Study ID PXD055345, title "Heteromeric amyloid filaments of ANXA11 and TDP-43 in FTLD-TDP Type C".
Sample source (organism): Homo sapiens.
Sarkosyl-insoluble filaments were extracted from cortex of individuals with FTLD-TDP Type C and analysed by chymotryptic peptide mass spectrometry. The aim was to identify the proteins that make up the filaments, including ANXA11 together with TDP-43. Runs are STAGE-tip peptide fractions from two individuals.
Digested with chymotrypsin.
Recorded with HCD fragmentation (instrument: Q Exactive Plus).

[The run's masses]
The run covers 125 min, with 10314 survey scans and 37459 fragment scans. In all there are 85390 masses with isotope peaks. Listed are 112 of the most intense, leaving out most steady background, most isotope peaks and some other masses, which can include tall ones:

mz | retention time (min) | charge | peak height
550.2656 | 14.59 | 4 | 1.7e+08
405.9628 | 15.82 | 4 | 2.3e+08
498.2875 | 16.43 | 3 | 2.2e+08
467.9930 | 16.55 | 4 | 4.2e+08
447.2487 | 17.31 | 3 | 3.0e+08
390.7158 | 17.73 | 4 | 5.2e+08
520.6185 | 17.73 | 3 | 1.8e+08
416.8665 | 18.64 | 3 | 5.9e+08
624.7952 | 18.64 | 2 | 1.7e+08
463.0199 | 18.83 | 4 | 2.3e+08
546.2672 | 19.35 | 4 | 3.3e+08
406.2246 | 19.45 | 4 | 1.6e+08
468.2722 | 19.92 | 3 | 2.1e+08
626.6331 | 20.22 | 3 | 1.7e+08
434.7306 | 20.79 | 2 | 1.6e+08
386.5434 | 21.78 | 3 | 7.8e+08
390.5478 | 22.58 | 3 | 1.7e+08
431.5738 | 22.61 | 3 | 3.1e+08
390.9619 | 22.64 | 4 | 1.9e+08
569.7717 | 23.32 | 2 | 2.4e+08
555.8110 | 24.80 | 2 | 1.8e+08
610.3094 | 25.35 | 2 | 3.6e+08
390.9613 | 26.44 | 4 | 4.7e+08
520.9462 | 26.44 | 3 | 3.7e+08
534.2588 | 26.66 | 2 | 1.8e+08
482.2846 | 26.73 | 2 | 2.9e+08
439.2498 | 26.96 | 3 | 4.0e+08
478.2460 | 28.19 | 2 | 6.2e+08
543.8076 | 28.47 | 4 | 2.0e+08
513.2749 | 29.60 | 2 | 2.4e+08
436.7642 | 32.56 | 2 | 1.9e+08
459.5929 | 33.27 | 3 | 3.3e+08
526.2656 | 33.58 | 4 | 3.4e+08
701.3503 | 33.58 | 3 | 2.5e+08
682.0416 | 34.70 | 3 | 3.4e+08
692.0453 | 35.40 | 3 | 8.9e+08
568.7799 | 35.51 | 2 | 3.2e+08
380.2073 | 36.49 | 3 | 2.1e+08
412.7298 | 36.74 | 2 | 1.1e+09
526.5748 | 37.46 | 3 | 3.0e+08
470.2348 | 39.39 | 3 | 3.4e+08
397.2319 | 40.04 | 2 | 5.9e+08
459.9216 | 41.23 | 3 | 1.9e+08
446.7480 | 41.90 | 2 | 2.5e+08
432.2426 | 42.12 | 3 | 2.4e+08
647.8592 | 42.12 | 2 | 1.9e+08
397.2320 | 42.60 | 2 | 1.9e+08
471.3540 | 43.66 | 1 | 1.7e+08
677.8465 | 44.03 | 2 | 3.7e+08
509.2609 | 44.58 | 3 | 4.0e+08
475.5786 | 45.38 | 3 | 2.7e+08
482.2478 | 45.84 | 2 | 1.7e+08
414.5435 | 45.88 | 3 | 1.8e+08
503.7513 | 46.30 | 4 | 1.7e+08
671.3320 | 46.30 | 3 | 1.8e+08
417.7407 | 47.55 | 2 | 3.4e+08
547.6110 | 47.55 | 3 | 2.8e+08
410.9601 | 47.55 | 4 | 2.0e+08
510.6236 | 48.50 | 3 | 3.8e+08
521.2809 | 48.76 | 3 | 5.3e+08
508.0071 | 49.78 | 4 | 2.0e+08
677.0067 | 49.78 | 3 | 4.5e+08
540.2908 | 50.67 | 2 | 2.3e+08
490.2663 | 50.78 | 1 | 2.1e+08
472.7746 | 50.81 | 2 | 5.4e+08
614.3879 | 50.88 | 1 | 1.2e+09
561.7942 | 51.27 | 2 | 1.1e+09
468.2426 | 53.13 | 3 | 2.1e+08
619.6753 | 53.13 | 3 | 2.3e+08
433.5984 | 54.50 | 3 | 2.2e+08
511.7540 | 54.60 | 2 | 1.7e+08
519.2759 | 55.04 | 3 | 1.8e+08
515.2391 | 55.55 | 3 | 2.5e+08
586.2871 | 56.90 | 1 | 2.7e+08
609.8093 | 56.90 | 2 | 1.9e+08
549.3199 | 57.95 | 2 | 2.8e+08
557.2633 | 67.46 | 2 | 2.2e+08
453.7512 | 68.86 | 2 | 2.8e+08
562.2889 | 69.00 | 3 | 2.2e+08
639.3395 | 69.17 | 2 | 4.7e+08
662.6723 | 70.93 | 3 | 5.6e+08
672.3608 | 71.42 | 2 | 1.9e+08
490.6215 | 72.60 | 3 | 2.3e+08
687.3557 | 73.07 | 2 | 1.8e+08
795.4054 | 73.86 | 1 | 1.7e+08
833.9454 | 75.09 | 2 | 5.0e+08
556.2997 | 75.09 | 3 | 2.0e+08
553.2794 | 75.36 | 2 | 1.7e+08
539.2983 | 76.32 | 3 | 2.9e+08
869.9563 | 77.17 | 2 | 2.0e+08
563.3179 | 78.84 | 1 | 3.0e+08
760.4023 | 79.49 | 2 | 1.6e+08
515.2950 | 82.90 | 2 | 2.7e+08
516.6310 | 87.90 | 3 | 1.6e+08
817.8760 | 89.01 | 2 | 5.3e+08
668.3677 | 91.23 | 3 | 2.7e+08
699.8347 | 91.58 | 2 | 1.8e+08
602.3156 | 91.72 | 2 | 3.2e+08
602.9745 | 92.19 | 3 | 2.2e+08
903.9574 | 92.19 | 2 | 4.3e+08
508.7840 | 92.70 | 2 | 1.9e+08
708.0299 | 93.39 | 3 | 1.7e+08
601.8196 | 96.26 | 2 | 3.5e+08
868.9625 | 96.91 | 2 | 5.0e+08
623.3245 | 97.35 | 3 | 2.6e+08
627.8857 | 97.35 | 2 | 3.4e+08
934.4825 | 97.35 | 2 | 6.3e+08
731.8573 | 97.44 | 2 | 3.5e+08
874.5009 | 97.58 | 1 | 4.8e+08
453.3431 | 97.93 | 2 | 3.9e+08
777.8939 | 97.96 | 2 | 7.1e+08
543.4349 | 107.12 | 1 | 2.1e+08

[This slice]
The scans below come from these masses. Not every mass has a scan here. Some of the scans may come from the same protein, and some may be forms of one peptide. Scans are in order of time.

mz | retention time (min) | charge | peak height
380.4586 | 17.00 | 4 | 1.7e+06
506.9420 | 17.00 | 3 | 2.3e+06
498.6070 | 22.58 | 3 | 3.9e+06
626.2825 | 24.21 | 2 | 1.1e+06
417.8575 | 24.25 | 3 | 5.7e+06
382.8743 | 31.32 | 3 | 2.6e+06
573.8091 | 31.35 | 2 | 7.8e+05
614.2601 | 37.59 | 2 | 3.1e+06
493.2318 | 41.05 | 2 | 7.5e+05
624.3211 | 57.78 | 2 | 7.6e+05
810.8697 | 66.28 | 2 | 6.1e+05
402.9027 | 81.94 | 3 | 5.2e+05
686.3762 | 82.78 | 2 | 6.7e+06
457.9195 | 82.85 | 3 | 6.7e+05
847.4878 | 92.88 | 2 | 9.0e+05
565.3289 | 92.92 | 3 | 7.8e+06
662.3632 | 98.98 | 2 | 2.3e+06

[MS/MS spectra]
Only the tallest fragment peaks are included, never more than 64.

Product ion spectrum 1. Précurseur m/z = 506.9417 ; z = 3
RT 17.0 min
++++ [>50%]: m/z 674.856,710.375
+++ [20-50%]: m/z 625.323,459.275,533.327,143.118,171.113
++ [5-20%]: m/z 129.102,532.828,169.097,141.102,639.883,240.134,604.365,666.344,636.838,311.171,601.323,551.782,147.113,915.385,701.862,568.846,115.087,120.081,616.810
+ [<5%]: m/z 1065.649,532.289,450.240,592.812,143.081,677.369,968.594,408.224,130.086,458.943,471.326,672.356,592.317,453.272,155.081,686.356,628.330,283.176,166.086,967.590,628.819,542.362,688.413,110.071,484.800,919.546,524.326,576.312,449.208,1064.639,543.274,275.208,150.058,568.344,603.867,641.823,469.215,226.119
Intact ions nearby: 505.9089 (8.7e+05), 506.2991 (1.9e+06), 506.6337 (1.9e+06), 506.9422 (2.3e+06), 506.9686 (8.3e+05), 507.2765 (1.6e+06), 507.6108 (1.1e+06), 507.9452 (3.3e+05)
Labelled peaks:
166.086 → y1 +F
532.289 → y9²⁺
625.323 → y11²⁺ +GE
674.856 → y12²⁺ +V
450.240 → y12³⁺
710.375 → y13²⁺ +A
171.113 → b2 +VA
677.369 → b13²⁺
616.810 → y11-NH3²⁺
701.862 → y13-NH3²⁺
143.118 → a2
120.081 → imm F
Peptide: VAVGERAQKRSGNF, probability 0.90

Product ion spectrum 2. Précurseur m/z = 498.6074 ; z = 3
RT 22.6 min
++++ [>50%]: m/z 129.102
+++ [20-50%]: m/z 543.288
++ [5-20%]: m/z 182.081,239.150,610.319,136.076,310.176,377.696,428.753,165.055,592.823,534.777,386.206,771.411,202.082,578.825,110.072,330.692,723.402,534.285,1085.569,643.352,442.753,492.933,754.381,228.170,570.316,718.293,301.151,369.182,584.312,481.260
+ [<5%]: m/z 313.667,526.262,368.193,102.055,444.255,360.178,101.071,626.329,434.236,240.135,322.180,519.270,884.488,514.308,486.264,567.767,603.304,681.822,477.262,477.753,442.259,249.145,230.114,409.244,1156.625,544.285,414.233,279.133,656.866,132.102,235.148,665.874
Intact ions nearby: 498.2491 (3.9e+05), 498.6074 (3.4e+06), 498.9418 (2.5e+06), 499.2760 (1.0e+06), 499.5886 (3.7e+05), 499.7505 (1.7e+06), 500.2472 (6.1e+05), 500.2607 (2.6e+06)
Labelled peaks:
182.081 → y1 +Y
310.176 → y2 +K
409.244 → y3 +V
610.319 → y5 +SN
723.402 → y6 +I
514.308 → b4
643.352 → b5 +E
322.180 → b5²⁺
771.411 → b6 +Q
386.206 → b6²⁺
884.488 → b7 +I
442.753 → b7²⁺
486.264 → b8²⁺ +S
1085.569 → b9 +N
543.288 → b9²⁺
592.823 → b10²⁺ +V
656.866 → b11²⁺ +K
249.145 → b4-NH3²⁺
626.329 → b5-NH3
313.667 → b5-NH3²⁺
754.381 → b6-NH3
377.696 → b6-NH3²⁺
434.236 → b7-NH3²⁺
477.262 → b8-H2O²⁺
477.753 → b8-NH3²⁺
534.285 → b9-H2O²⁺
534.777 → b9-NH3²⁺
584.312 → b10-NH3²⁺
492.933 → parent-NH3³⁺
202.082 → internal-SN
228.170 → internal-VK
230.114 → internal-TQ
301.151 → internal-SNV
414.233 → internal-ISNV
101.071 → imm Q
102.055 → imm E
136.076 → imm Y
Peptide: KRTQEQISNVKY, probability 0.99

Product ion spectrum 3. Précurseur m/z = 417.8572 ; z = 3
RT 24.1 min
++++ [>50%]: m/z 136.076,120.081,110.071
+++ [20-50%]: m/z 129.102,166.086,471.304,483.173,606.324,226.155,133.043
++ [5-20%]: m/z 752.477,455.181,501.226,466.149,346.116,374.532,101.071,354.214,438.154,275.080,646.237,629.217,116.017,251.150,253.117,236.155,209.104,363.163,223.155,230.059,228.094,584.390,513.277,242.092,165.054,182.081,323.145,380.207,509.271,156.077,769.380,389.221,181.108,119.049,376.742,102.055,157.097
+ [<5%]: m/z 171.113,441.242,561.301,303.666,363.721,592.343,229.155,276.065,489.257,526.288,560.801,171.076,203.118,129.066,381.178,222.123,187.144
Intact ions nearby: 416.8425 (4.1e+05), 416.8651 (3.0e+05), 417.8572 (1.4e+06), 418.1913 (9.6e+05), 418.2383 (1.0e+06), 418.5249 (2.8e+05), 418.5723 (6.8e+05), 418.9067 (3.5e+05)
Labelled peaks:
166.086 → y1 +F
253.117 → y2 +S
381.178 → y3 +Q
509.271 → y4 +K
606.324 → y5 +P
303.666 → y5²⁺
769.380 → y6 +Y
275.080 → b2 +C(cam)N
346.116 → b3 +A
483.173 → b4 +H
242.092 → b4²⁺
646.237 → b5 +Y
363.163 → y3-H2O
466.149 → b4-NH3
629.217 → b5-NH3
133.043 → a1
455.181 → a4
181.108 → internal-AH-CO
209.104 → internal-AH
226.155 → internal-PK
323.145 → internal-NAH
354.214 → internal-PKQ
441.242 → internal-PKQS
101.071 → imm Q
110.071 → imm H
120.081 → imm F
136.076 → imm Y
Peptide: C(cam)NAHYPKQSF, probability 0.99

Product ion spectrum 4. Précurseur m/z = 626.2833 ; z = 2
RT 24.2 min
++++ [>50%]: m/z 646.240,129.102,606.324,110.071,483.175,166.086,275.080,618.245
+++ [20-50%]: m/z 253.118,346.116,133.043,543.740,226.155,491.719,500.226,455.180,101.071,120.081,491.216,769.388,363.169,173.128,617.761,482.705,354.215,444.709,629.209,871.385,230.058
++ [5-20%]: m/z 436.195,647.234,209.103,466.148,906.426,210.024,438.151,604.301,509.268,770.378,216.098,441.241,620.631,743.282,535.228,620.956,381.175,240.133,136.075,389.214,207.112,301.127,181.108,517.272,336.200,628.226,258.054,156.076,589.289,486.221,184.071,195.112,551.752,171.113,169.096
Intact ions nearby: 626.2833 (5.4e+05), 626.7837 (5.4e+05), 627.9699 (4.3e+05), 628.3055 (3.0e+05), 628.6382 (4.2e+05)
Same neutral mass as scan 3, at another charge and at about the same time. Recurring here: scan 3's b4, b5, y1, y2, y3, y4, y5 and y6.
Labelled peaks:
166.086 → y1 +F
253.118 → y2 +S
381.175 → y3 +Q
509.268 → y4 +K
606.324 → y5 +P
769.388 → y6 +Y
275.080 → b2 +C(cam)N
346.116 → b3 +A
483.175 → b4 +H
646.240 → b5 +Y
743.282 → b6 +P
871.385 → b7 +K
436.195 → b7²⁺
500.226 → b8²⁺ +Q
543.740 → b9²⁺ +S
363.169 → y3-H2O
589.289 → y5-NH3
258.054 → b2-NH3
466.148 → b4-NH3
628.226 → b5-H2O
629.209 → b5-NH3
491.216 → b8-H2O²⁺
491.719 → b8-NH3²⁺
535.228 → b9-NH3²⁺
133.043 → a1
455.180 → a4
618.245 → a5
617.761 → parent-NH3²⁺
181.108 → internal-AH-CO
209.103 → internal-AH
216.098 → internal-QS
226.155 → internal-PK
301.127 → internal-HY
354.215 → internal-PKQ
441.241 → internal-PKQS
517.272 → internal-YPKQ
101.071 → imm Q
110.071 → imm H
120.081 → imm F
136.075 → imm Y
Peptide: C(cam)NAHYPKQSF, probability 0.99

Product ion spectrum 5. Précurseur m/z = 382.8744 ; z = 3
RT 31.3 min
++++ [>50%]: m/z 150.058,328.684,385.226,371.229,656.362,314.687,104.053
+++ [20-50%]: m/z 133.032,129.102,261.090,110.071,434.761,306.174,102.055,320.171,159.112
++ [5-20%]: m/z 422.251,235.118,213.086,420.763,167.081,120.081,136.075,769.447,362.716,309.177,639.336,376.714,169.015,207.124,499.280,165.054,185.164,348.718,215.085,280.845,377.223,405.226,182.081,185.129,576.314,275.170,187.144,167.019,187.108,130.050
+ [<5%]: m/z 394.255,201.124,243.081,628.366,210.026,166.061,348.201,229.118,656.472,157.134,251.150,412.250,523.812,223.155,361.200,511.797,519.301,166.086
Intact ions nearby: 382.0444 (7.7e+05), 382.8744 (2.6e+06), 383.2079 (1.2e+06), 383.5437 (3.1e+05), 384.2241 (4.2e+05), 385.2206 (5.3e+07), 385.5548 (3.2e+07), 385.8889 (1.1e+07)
Labelled peaks:
150.058 → y1 +M
422.251 → b4
519.301 → b5 +P
656.362 → b6 +H
328.684 → b6²⁺
769.447 → b7 +I
385.226 → b7²⁺
434.761 → b8²⁺ +V
499.280 → b9²⁺ +E
261.090 → y2-H2O
405.226 → b4-NH3
251.150 → b5-H2O²⁺
639.336 → b6-NH3
320.171 → b6-NH3²⁺
376.714 → b7-NH3²⁺
394.255 → a4
628.366 → a6
201.124 → internal-VE-CO
207.124 → internal-HP-CO
229.118 → internal-VE
235.118 → internal-HP
348.201 → internal-PHI
576.314 → internal-PHIVE
102.055 → imm E
104.053 → imm M
110.071 → imm H
Peptide: KGVHPHIVEM, probability 0.99

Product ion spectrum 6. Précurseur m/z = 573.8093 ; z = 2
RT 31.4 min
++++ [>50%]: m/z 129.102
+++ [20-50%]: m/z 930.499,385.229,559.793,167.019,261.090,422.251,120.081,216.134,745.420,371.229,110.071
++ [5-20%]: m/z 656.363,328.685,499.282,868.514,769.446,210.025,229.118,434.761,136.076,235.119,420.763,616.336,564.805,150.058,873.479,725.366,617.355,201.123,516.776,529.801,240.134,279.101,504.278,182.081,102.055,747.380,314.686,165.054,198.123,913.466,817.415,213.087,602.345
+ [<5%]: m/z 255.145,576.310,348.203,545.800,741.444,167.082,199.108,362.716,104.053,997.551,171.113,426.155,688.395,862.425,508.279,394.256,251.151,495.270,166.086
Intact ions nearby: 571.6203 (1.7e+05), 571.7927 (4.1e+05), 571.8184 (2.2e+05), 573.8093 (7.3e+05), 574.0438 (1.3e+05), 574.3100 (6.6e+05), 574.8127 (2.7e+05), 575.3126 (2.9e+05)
Same neutral mass as scan 5, in a different charge state and at about the same time. The peaks in common include that scan's b4, b6, b6²⁺, b7, b7²⁺, b8²⁺, b9²⁺ and y1.
Labelled peaks:
150.058 → y1 +M
279.101 → y2 +E
725.366 → y6
862.425 → y7 +H
422.251 → b4
656.363 → b6 +PH
328.685 → b6²⁺
769.446 → b7 +I
385.229 → b7²⁺
868.514 → b8 +V
434.761 → b8²⁺
997.551 → b9 +E
499.282 → b9²⁺
261.090 → y2-H2O
251.151 → b5-H2O²⁺
394.256 → a4
564.805 → parent-H2O²⁺
348.203 → internal-PHI
576.310 → internal-PHIVE
102.055 → imm E
104.053 → imm M
110.071 → imm H
Peptide: KGVHPHIVEM, probability 0.99

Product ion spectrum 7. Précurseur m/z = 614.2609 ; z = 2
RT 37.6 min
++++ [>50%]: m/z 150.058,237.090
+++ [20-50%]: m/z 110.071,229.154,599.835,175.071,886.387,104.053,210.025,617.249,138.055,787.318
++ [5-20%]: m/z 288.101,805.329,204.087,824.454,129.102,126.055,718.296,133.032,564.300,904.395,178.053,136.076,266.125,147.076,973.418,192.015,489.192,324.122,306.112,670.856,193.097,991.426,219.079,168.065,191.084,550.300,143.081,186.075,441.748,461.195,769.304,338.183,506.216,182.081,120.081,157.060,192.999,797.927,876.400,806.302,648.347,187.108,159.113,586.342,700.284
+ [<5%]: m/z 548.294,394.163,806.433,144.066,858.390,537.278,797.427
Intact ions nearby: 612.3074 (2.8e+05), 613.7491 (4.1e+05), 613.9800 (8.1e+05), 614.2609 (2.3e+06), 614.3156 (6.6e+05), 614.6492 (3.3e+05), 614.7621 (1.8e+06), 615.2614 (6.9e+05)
Labelled peaks:
150.058 → y1 +M
237.090 → y2 +S
324.122 → y3 +S
489.192 → b4
617.249 → b5 +Q
718.296 → b6 +T
805.329 → b7 +S
904.395 → b8 +V
991.426 → b9 +S
219.079 → y2-H2O
306.112 → y3-H2O
700.284 → b6-H2O
787.318 → b7-H2O
394.163 → b7-H2O²⁺
886.387 → b8-H2O
973.418 → b9-H2O
193.097 → a2
461.195 → a4
876.400 → a8
147.076 → internal-SS-CO
157.060 → internal-SS-H2O
159.113 → internal-SV-CO
175.071 → internal-SS
187.108 → internal-SV
266.125 → internal-HQ
104.053 → imm M
110.071 → imm H
136.076 → imm Y
Peptide: GYMHQTSVSSM, probability 0.99

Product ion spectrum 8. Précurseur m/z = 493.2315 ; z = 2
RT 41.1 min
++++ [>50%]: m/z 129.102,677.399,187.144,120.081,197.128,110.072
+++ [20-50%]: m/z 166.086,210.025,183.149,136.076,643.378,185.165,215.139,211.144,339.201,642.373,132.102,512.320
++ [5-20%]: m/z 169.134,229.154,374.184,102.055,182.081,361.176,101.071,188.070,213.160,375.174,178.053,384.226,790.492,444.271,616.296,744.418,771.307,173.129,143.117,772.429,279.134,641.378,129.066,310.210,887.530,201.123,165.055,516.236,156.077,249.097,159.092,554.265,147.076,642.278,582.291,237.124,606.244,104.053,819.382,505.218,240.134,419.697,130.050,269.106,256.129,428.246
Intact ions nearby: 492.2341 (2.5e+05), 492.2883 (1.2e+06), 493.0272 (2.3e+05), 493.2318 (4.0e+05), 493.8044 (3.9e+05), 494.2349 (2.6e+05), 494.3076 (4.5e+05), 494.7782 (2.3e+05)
Labelled peaks:
166.086 → y1 +F
237.124 → y2 +A
374.184 → y3 +H
505.218 → y4 +M
642.278 → y5 +H
215.139 → b2 +TL
375.174 → b6²⁺
197.128 → b2-H2O
187.144 → a2
102.055 → imm E
104.053 → imm M
110.072 → imm H
120.081 → imm F
Peptide: TLEHMHAF, probability 0.99

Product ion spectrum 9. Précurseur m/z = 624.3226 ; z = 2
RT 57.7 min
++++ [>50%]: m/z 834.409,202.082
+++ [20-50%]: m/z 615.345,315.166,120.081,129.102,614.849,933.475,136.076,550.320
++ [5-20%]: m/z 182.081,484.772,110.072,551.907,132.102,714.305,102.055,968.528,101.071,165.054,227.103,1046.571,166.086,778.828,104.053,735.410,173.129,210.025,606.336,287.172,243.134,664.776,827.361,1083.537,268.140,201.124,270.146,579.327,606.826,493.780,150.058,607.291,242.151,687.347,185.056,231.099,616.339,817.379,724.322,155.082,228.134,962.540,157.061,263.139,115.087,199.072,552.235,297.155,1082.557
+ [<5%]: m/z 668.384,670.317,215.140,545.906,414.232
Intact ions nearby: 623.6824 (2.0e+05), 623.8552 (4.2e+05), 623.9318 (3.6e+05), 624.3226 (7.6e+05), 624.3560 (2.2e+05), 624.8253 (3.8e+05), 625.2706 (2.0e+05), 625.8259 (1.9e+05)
Labelled peaks:
166.086 → y1 +F
834.409 → y7
933.475 → y8 +V
1046.571 → y9 +I
202.082 → b2 +SN
315.166 → b3 +I
414.232 → b4 +V
1082.557 → b10
817.379 → y7-NH3
185.056 → b2-NH3
297.155 → b3-H2O
287.172 → a3
228.134 → internal-NI
102.055 → imm E
120.081 → imm F
Peptide: SNIVPRTAENF, probability 0.90

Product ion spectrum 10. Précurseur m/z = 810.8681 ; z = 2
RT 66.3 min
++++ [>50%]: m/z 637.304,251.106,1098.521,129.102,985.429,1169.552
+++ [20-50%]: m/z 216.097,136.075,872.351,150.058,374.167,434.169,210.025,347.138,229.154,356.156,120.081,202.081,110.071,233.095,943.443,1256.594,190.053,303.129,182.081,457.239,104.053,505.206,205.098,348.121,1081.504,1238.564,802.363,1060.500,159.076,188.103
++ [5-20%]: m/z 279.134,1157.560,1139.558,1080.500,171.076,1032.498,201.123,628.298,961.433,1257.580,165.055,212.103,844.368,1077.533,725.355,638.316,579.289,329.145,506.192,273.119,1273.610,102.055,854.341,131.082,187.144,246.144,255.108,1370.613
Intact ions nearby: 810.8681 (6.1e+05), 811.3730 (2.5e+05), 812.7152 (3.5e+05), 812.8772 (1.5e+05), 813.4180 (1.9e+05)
Labelled peaks:
150.058 → y1 +M
251.106 → y2 +T
159.076 → b2 +AS
273.119 → b3 +N
374.167 → b4 +T
505.206 → b5 +M
872.351 → b8 +ETH
985.429 → b9 +I
1098.521 → b10 +L
1169.552 → b11 +A
1256.594 → b12 +S
1370.613 → b13 +N
233.095 → y2-H2O
347.138 → y3-H2O
348.121 → y3-NH3
434.169 → y4-H2O
506.192 → y5-NH3
255.108 → b3-H2O
356.156 → b4-H2O
854.341 → b8-H2O
1080.500 → b10-H2O
1081.504 → b10-NH3
1238.564 → b12-H2O
131.082 → a2
802.363 → parent-NH3²⁺
188.103 → internal-NT-CO
202.081 → internal-SN
216.097 → internal-NT
303.129 → internal-SNT
102.055 → imm E
104.053 → imm M
110.071 → imm H
Peptide: ASNTMETHILASNTM, probability 0.99

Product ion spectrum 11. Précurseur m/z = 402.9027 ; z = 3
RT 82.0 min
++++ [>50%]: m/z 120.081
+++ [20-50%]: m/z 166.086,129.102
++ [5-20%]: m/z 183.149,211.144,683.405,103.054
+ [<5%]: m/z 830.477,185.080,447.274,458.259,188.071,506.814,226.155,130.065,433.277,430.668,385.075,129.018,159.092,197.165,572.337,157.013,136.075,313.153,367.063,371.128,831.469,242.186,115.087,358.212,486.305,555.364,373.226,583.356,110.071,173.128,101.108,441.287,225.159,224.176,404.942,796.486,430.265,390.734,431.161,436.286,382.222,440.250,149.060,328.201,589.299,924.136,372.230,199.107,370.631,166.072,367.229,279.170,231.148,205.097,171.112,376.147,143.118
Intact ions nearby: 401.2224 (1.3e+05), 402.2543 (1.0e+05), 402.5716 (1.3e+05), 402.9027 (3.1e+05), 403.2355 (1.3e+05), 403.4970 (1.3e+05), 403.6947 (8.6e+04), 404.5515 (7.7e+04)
Labelled peaks:
166.086 → y1 +F
313.153 → y2 +F
242.186 → b2 +KL
458.259 → b4 +SE
683.405 → b6 +PK
390.734 → b7²⁺ +P
447.274 → b8²⁺ +I
224.176 → b2-H2O
225.159 → b2-NH3
440.250 → b4-H2O
382.222 → b7-NH3²⁺
101.108 → a1
430.265 → a4
183.149 → internal-PI-CO
211.144 → internal-PI
226.155 → internal-PK
358.212 → internal-PIF
486.305 → internal-KPIF
583.356 → internal-PKPIF
120.081 → imm F
Peptide: KLSEPKPIFF at M+1, probability 0.99

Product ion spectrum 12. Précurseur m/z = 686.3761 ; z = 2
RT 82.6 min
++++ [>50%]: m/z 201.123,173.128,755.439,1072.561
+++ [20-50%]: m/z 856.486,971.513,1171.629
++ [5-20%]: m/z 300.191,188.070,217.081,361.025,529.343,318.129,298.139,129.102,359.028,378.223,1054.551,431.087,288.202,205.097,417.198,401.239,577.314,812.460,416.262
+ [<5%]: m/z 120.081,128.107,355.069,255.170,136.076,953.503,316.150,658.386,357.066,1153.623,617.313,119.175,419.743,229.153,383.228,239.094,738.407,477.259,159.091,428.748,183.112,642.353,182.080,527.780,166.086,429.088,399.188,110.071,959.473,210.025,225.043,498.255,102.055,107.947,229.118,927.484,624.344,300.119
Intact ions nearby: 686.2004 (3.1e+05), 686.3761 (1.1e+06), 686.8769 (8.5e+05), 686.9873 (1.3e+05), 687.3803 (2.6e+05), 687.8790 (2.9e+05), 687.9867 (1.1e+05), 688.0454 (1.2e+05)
Labelled peaks:
288.202 → y2 +RL
416.262 → y3 +Q
529.343 → y4 +L
658.386 → y5 +E
755.439 → y6 +P
378.223 → y6²⁺
856.486 → y7 +T
428.748 → y7²⁺
971.513 → y8 +D
1072.561 → y9 +T
1171.629 → y10 +V
201.123 → b2 +SI
300.191 → b3 +V
401.239 → b4 +T
617.313 → b6 +DT
738.407 → y6-NH3
419.743 → y7-H2O²⁺
953.503 → y8-H2O
477.259 → y8-H2O²⁺
1054.551 → y9-H2O
527.780 → y9-H2O²⁺
1153.623 → y10-H2O
577.314 → y10-H2O²⁺
183.112 → b2-H2O
383.228 → b4-H2O
498.255 → b5-H2O
173.128 → a2
217.081 → internal-TD
298.139 → internal-VTD-H2O
300.119 → internal-TDT-H2O
316.150 → internal-VTD
318.129 → internal-TDT
417.198 → internal-VTDT
624.344 → internal-PELQR
102.055 → imm E
Peptide: SIVTDTPELQRL, probability 0.99

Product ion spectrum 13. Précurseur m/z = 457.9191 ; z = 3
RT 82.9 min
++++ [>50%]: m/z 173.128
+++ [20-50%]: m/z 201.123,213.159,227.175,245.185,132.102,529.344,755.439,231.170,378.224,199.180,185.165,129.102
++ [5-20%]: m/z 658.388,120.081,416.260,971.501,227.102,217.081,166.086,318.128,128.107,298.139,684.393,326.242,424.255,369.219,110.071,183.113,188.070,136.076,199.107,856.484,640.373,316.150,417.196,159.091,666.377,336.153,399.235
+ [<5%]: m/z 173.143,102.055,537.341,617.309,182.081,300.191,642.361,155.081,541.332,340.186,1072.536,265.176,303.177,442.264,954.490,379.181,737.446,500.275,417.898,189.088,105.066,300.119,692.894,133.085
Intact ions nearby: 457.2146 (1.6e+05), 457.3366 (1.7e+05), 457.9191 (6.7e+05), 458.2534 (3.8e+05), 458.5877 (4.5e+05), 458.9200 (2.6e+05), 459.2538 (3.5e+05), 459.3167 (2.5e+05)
Same neutral mass as scan 12, in a different charge state and at about the same time. Recurring here: scan 12's b3, b6, y3, y4, y5, y6, y6²⁺ and y7.
Labelled peaks:
132.102 → y1 +L
416.260 → y3 +QR
529.344 → y4 +L
265.176 → y4²⁺
658.388 → y5 +E
755.439 → y6 +P
378.224 → y6²⁺
856.484 → y7 +T
201.123 → b2 +SI
300.191 → b3 +V
617.309 → b6 +TDT
399.235 → y3-NH3
640.373 → y5-H2O
369.219 → y6-H2O²⁺
954.490 → y8-NH3
183.113 → b2-H2O
173.128 → a2
185.165 → internal-IV-CO
189.088 → internal-TD-CO
199.107 → internal-TP
213.159 → internal-IV
217.081 → internal-TD
227.102 → internal-PE
298.139 → internal-VTD-H2O
300.119 → internal-TDT-H2O
316.150 → internal-VTD
318.128 → internal-TDT
340.186 → internal-PEL
417.196 → internal-VTDT
102.055 → imm E
Peptide: SIVTDTPELQRL, probability 0.99

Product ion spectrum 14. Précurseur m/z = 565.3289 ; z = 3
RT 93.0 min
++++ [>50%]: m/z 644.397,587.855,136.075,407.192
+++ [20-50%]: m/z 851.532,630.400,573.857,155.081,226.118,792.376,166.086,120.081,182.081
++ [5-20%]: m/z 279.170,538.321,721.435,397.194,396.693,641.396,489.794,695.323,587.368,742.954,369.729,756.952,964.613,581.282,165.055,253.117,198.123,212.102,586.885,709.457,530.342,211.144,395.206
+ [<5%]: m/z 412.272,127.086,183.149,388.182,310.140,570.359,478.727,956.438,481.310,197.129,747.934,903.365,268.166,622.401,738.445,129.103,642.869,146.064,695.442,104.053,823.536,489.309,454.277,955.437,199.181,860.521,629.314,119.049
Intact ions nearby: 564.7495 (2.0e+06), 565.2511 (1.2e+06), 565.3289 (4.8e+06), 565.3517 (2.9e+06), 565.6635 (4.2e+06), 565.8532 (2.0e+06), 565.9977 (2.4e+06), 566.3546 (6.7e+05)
Labelled peaks:
182.081 → y1 +Y
253.117 → y2 +A
310.140 → y3 +G
407.192 → y4 +P
454.277 → b8²⁺
489.794 → b9²⁺ +A
538.321 → b10²⁺ +P
587.855 → b11²⁺ +V
644.397 → b12²⁺ +L
721.435 → b14²⁺ +PG
756.952 → b15²⁺ +A
127.086 → internal-PG-CO
155.081 → internal-PG
183.149 → internal-LP-CO
197.129 → internal-PV
211.144 → internal-LP
226.118 → internal-PGA
268.166 → internal-PGI
136.075 → imm Y
Peptide: DRRPGIIVAPVLPGAY, probability 0.99

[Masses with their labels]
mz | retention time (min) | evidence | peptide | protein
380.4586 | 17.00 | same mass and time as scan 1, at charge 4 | VAVGERAQKRSGNF | SON
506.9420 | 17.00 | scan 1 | VAVGERAQKRSGNF | SON
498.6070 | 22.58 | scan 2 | KRTQEQISNVKY | NEBL
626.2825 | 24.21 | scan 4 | C(cam)NAHYPKQSF | NEBL (or a close relative)
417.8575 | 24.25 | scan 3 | C(cam)NAHYPKQSF | NEBL (or a close relative)
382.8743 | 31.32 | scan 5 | KGVHPHIVEM | NEBL (or a close relative)
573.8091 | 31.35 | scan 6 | KGVHPHIVEM | NEBL (or a close relative)
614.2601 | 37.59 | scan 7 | GYMHQTSVSSM | NEBL (or a close relative)
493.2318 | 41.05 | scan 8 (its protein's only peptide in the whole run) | TLEHMHAF | NUDCD1 (rests on one peptide)
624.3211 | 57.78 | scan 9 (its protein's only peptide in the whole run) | SNIVPRTAENF | RANBP2 (rests on one peptide)
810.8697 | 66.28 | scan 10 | ASNTMETHILASNTM | SON
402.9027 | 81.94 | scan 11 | KLSEPKPIFF at M+1 | SON
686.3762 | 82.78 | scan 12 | SIVTDTPELQRL | NEBL
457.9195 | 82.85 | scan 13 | SIVTDTPELQRL | NEBL
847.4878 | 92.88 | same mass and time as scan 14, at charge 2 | DRRPGIIVAPVLPGAY | NEBL
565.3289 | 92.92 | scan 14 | DRRPGIIVAPVLPGAY | NEBL
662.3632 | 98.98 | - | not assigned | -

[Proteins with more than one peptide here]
- Scans 1, 10 and 11: 3 peptides of Protein SON (SON, P18583). These scans cover residues 717-731, 2144-2153 and 2347-2360 of its 2426 residues.
- Scans 2, 3, 4, 5, 6, 7, 12, 13 and 14: 6 peptides of Isoform 2 of Nebulette (NEBL, O76041-2). These scans cover residues 53-62, 99-122, 159-184 and 193-203 of its 270 residues. 3 of the peptides could also come from a close relative.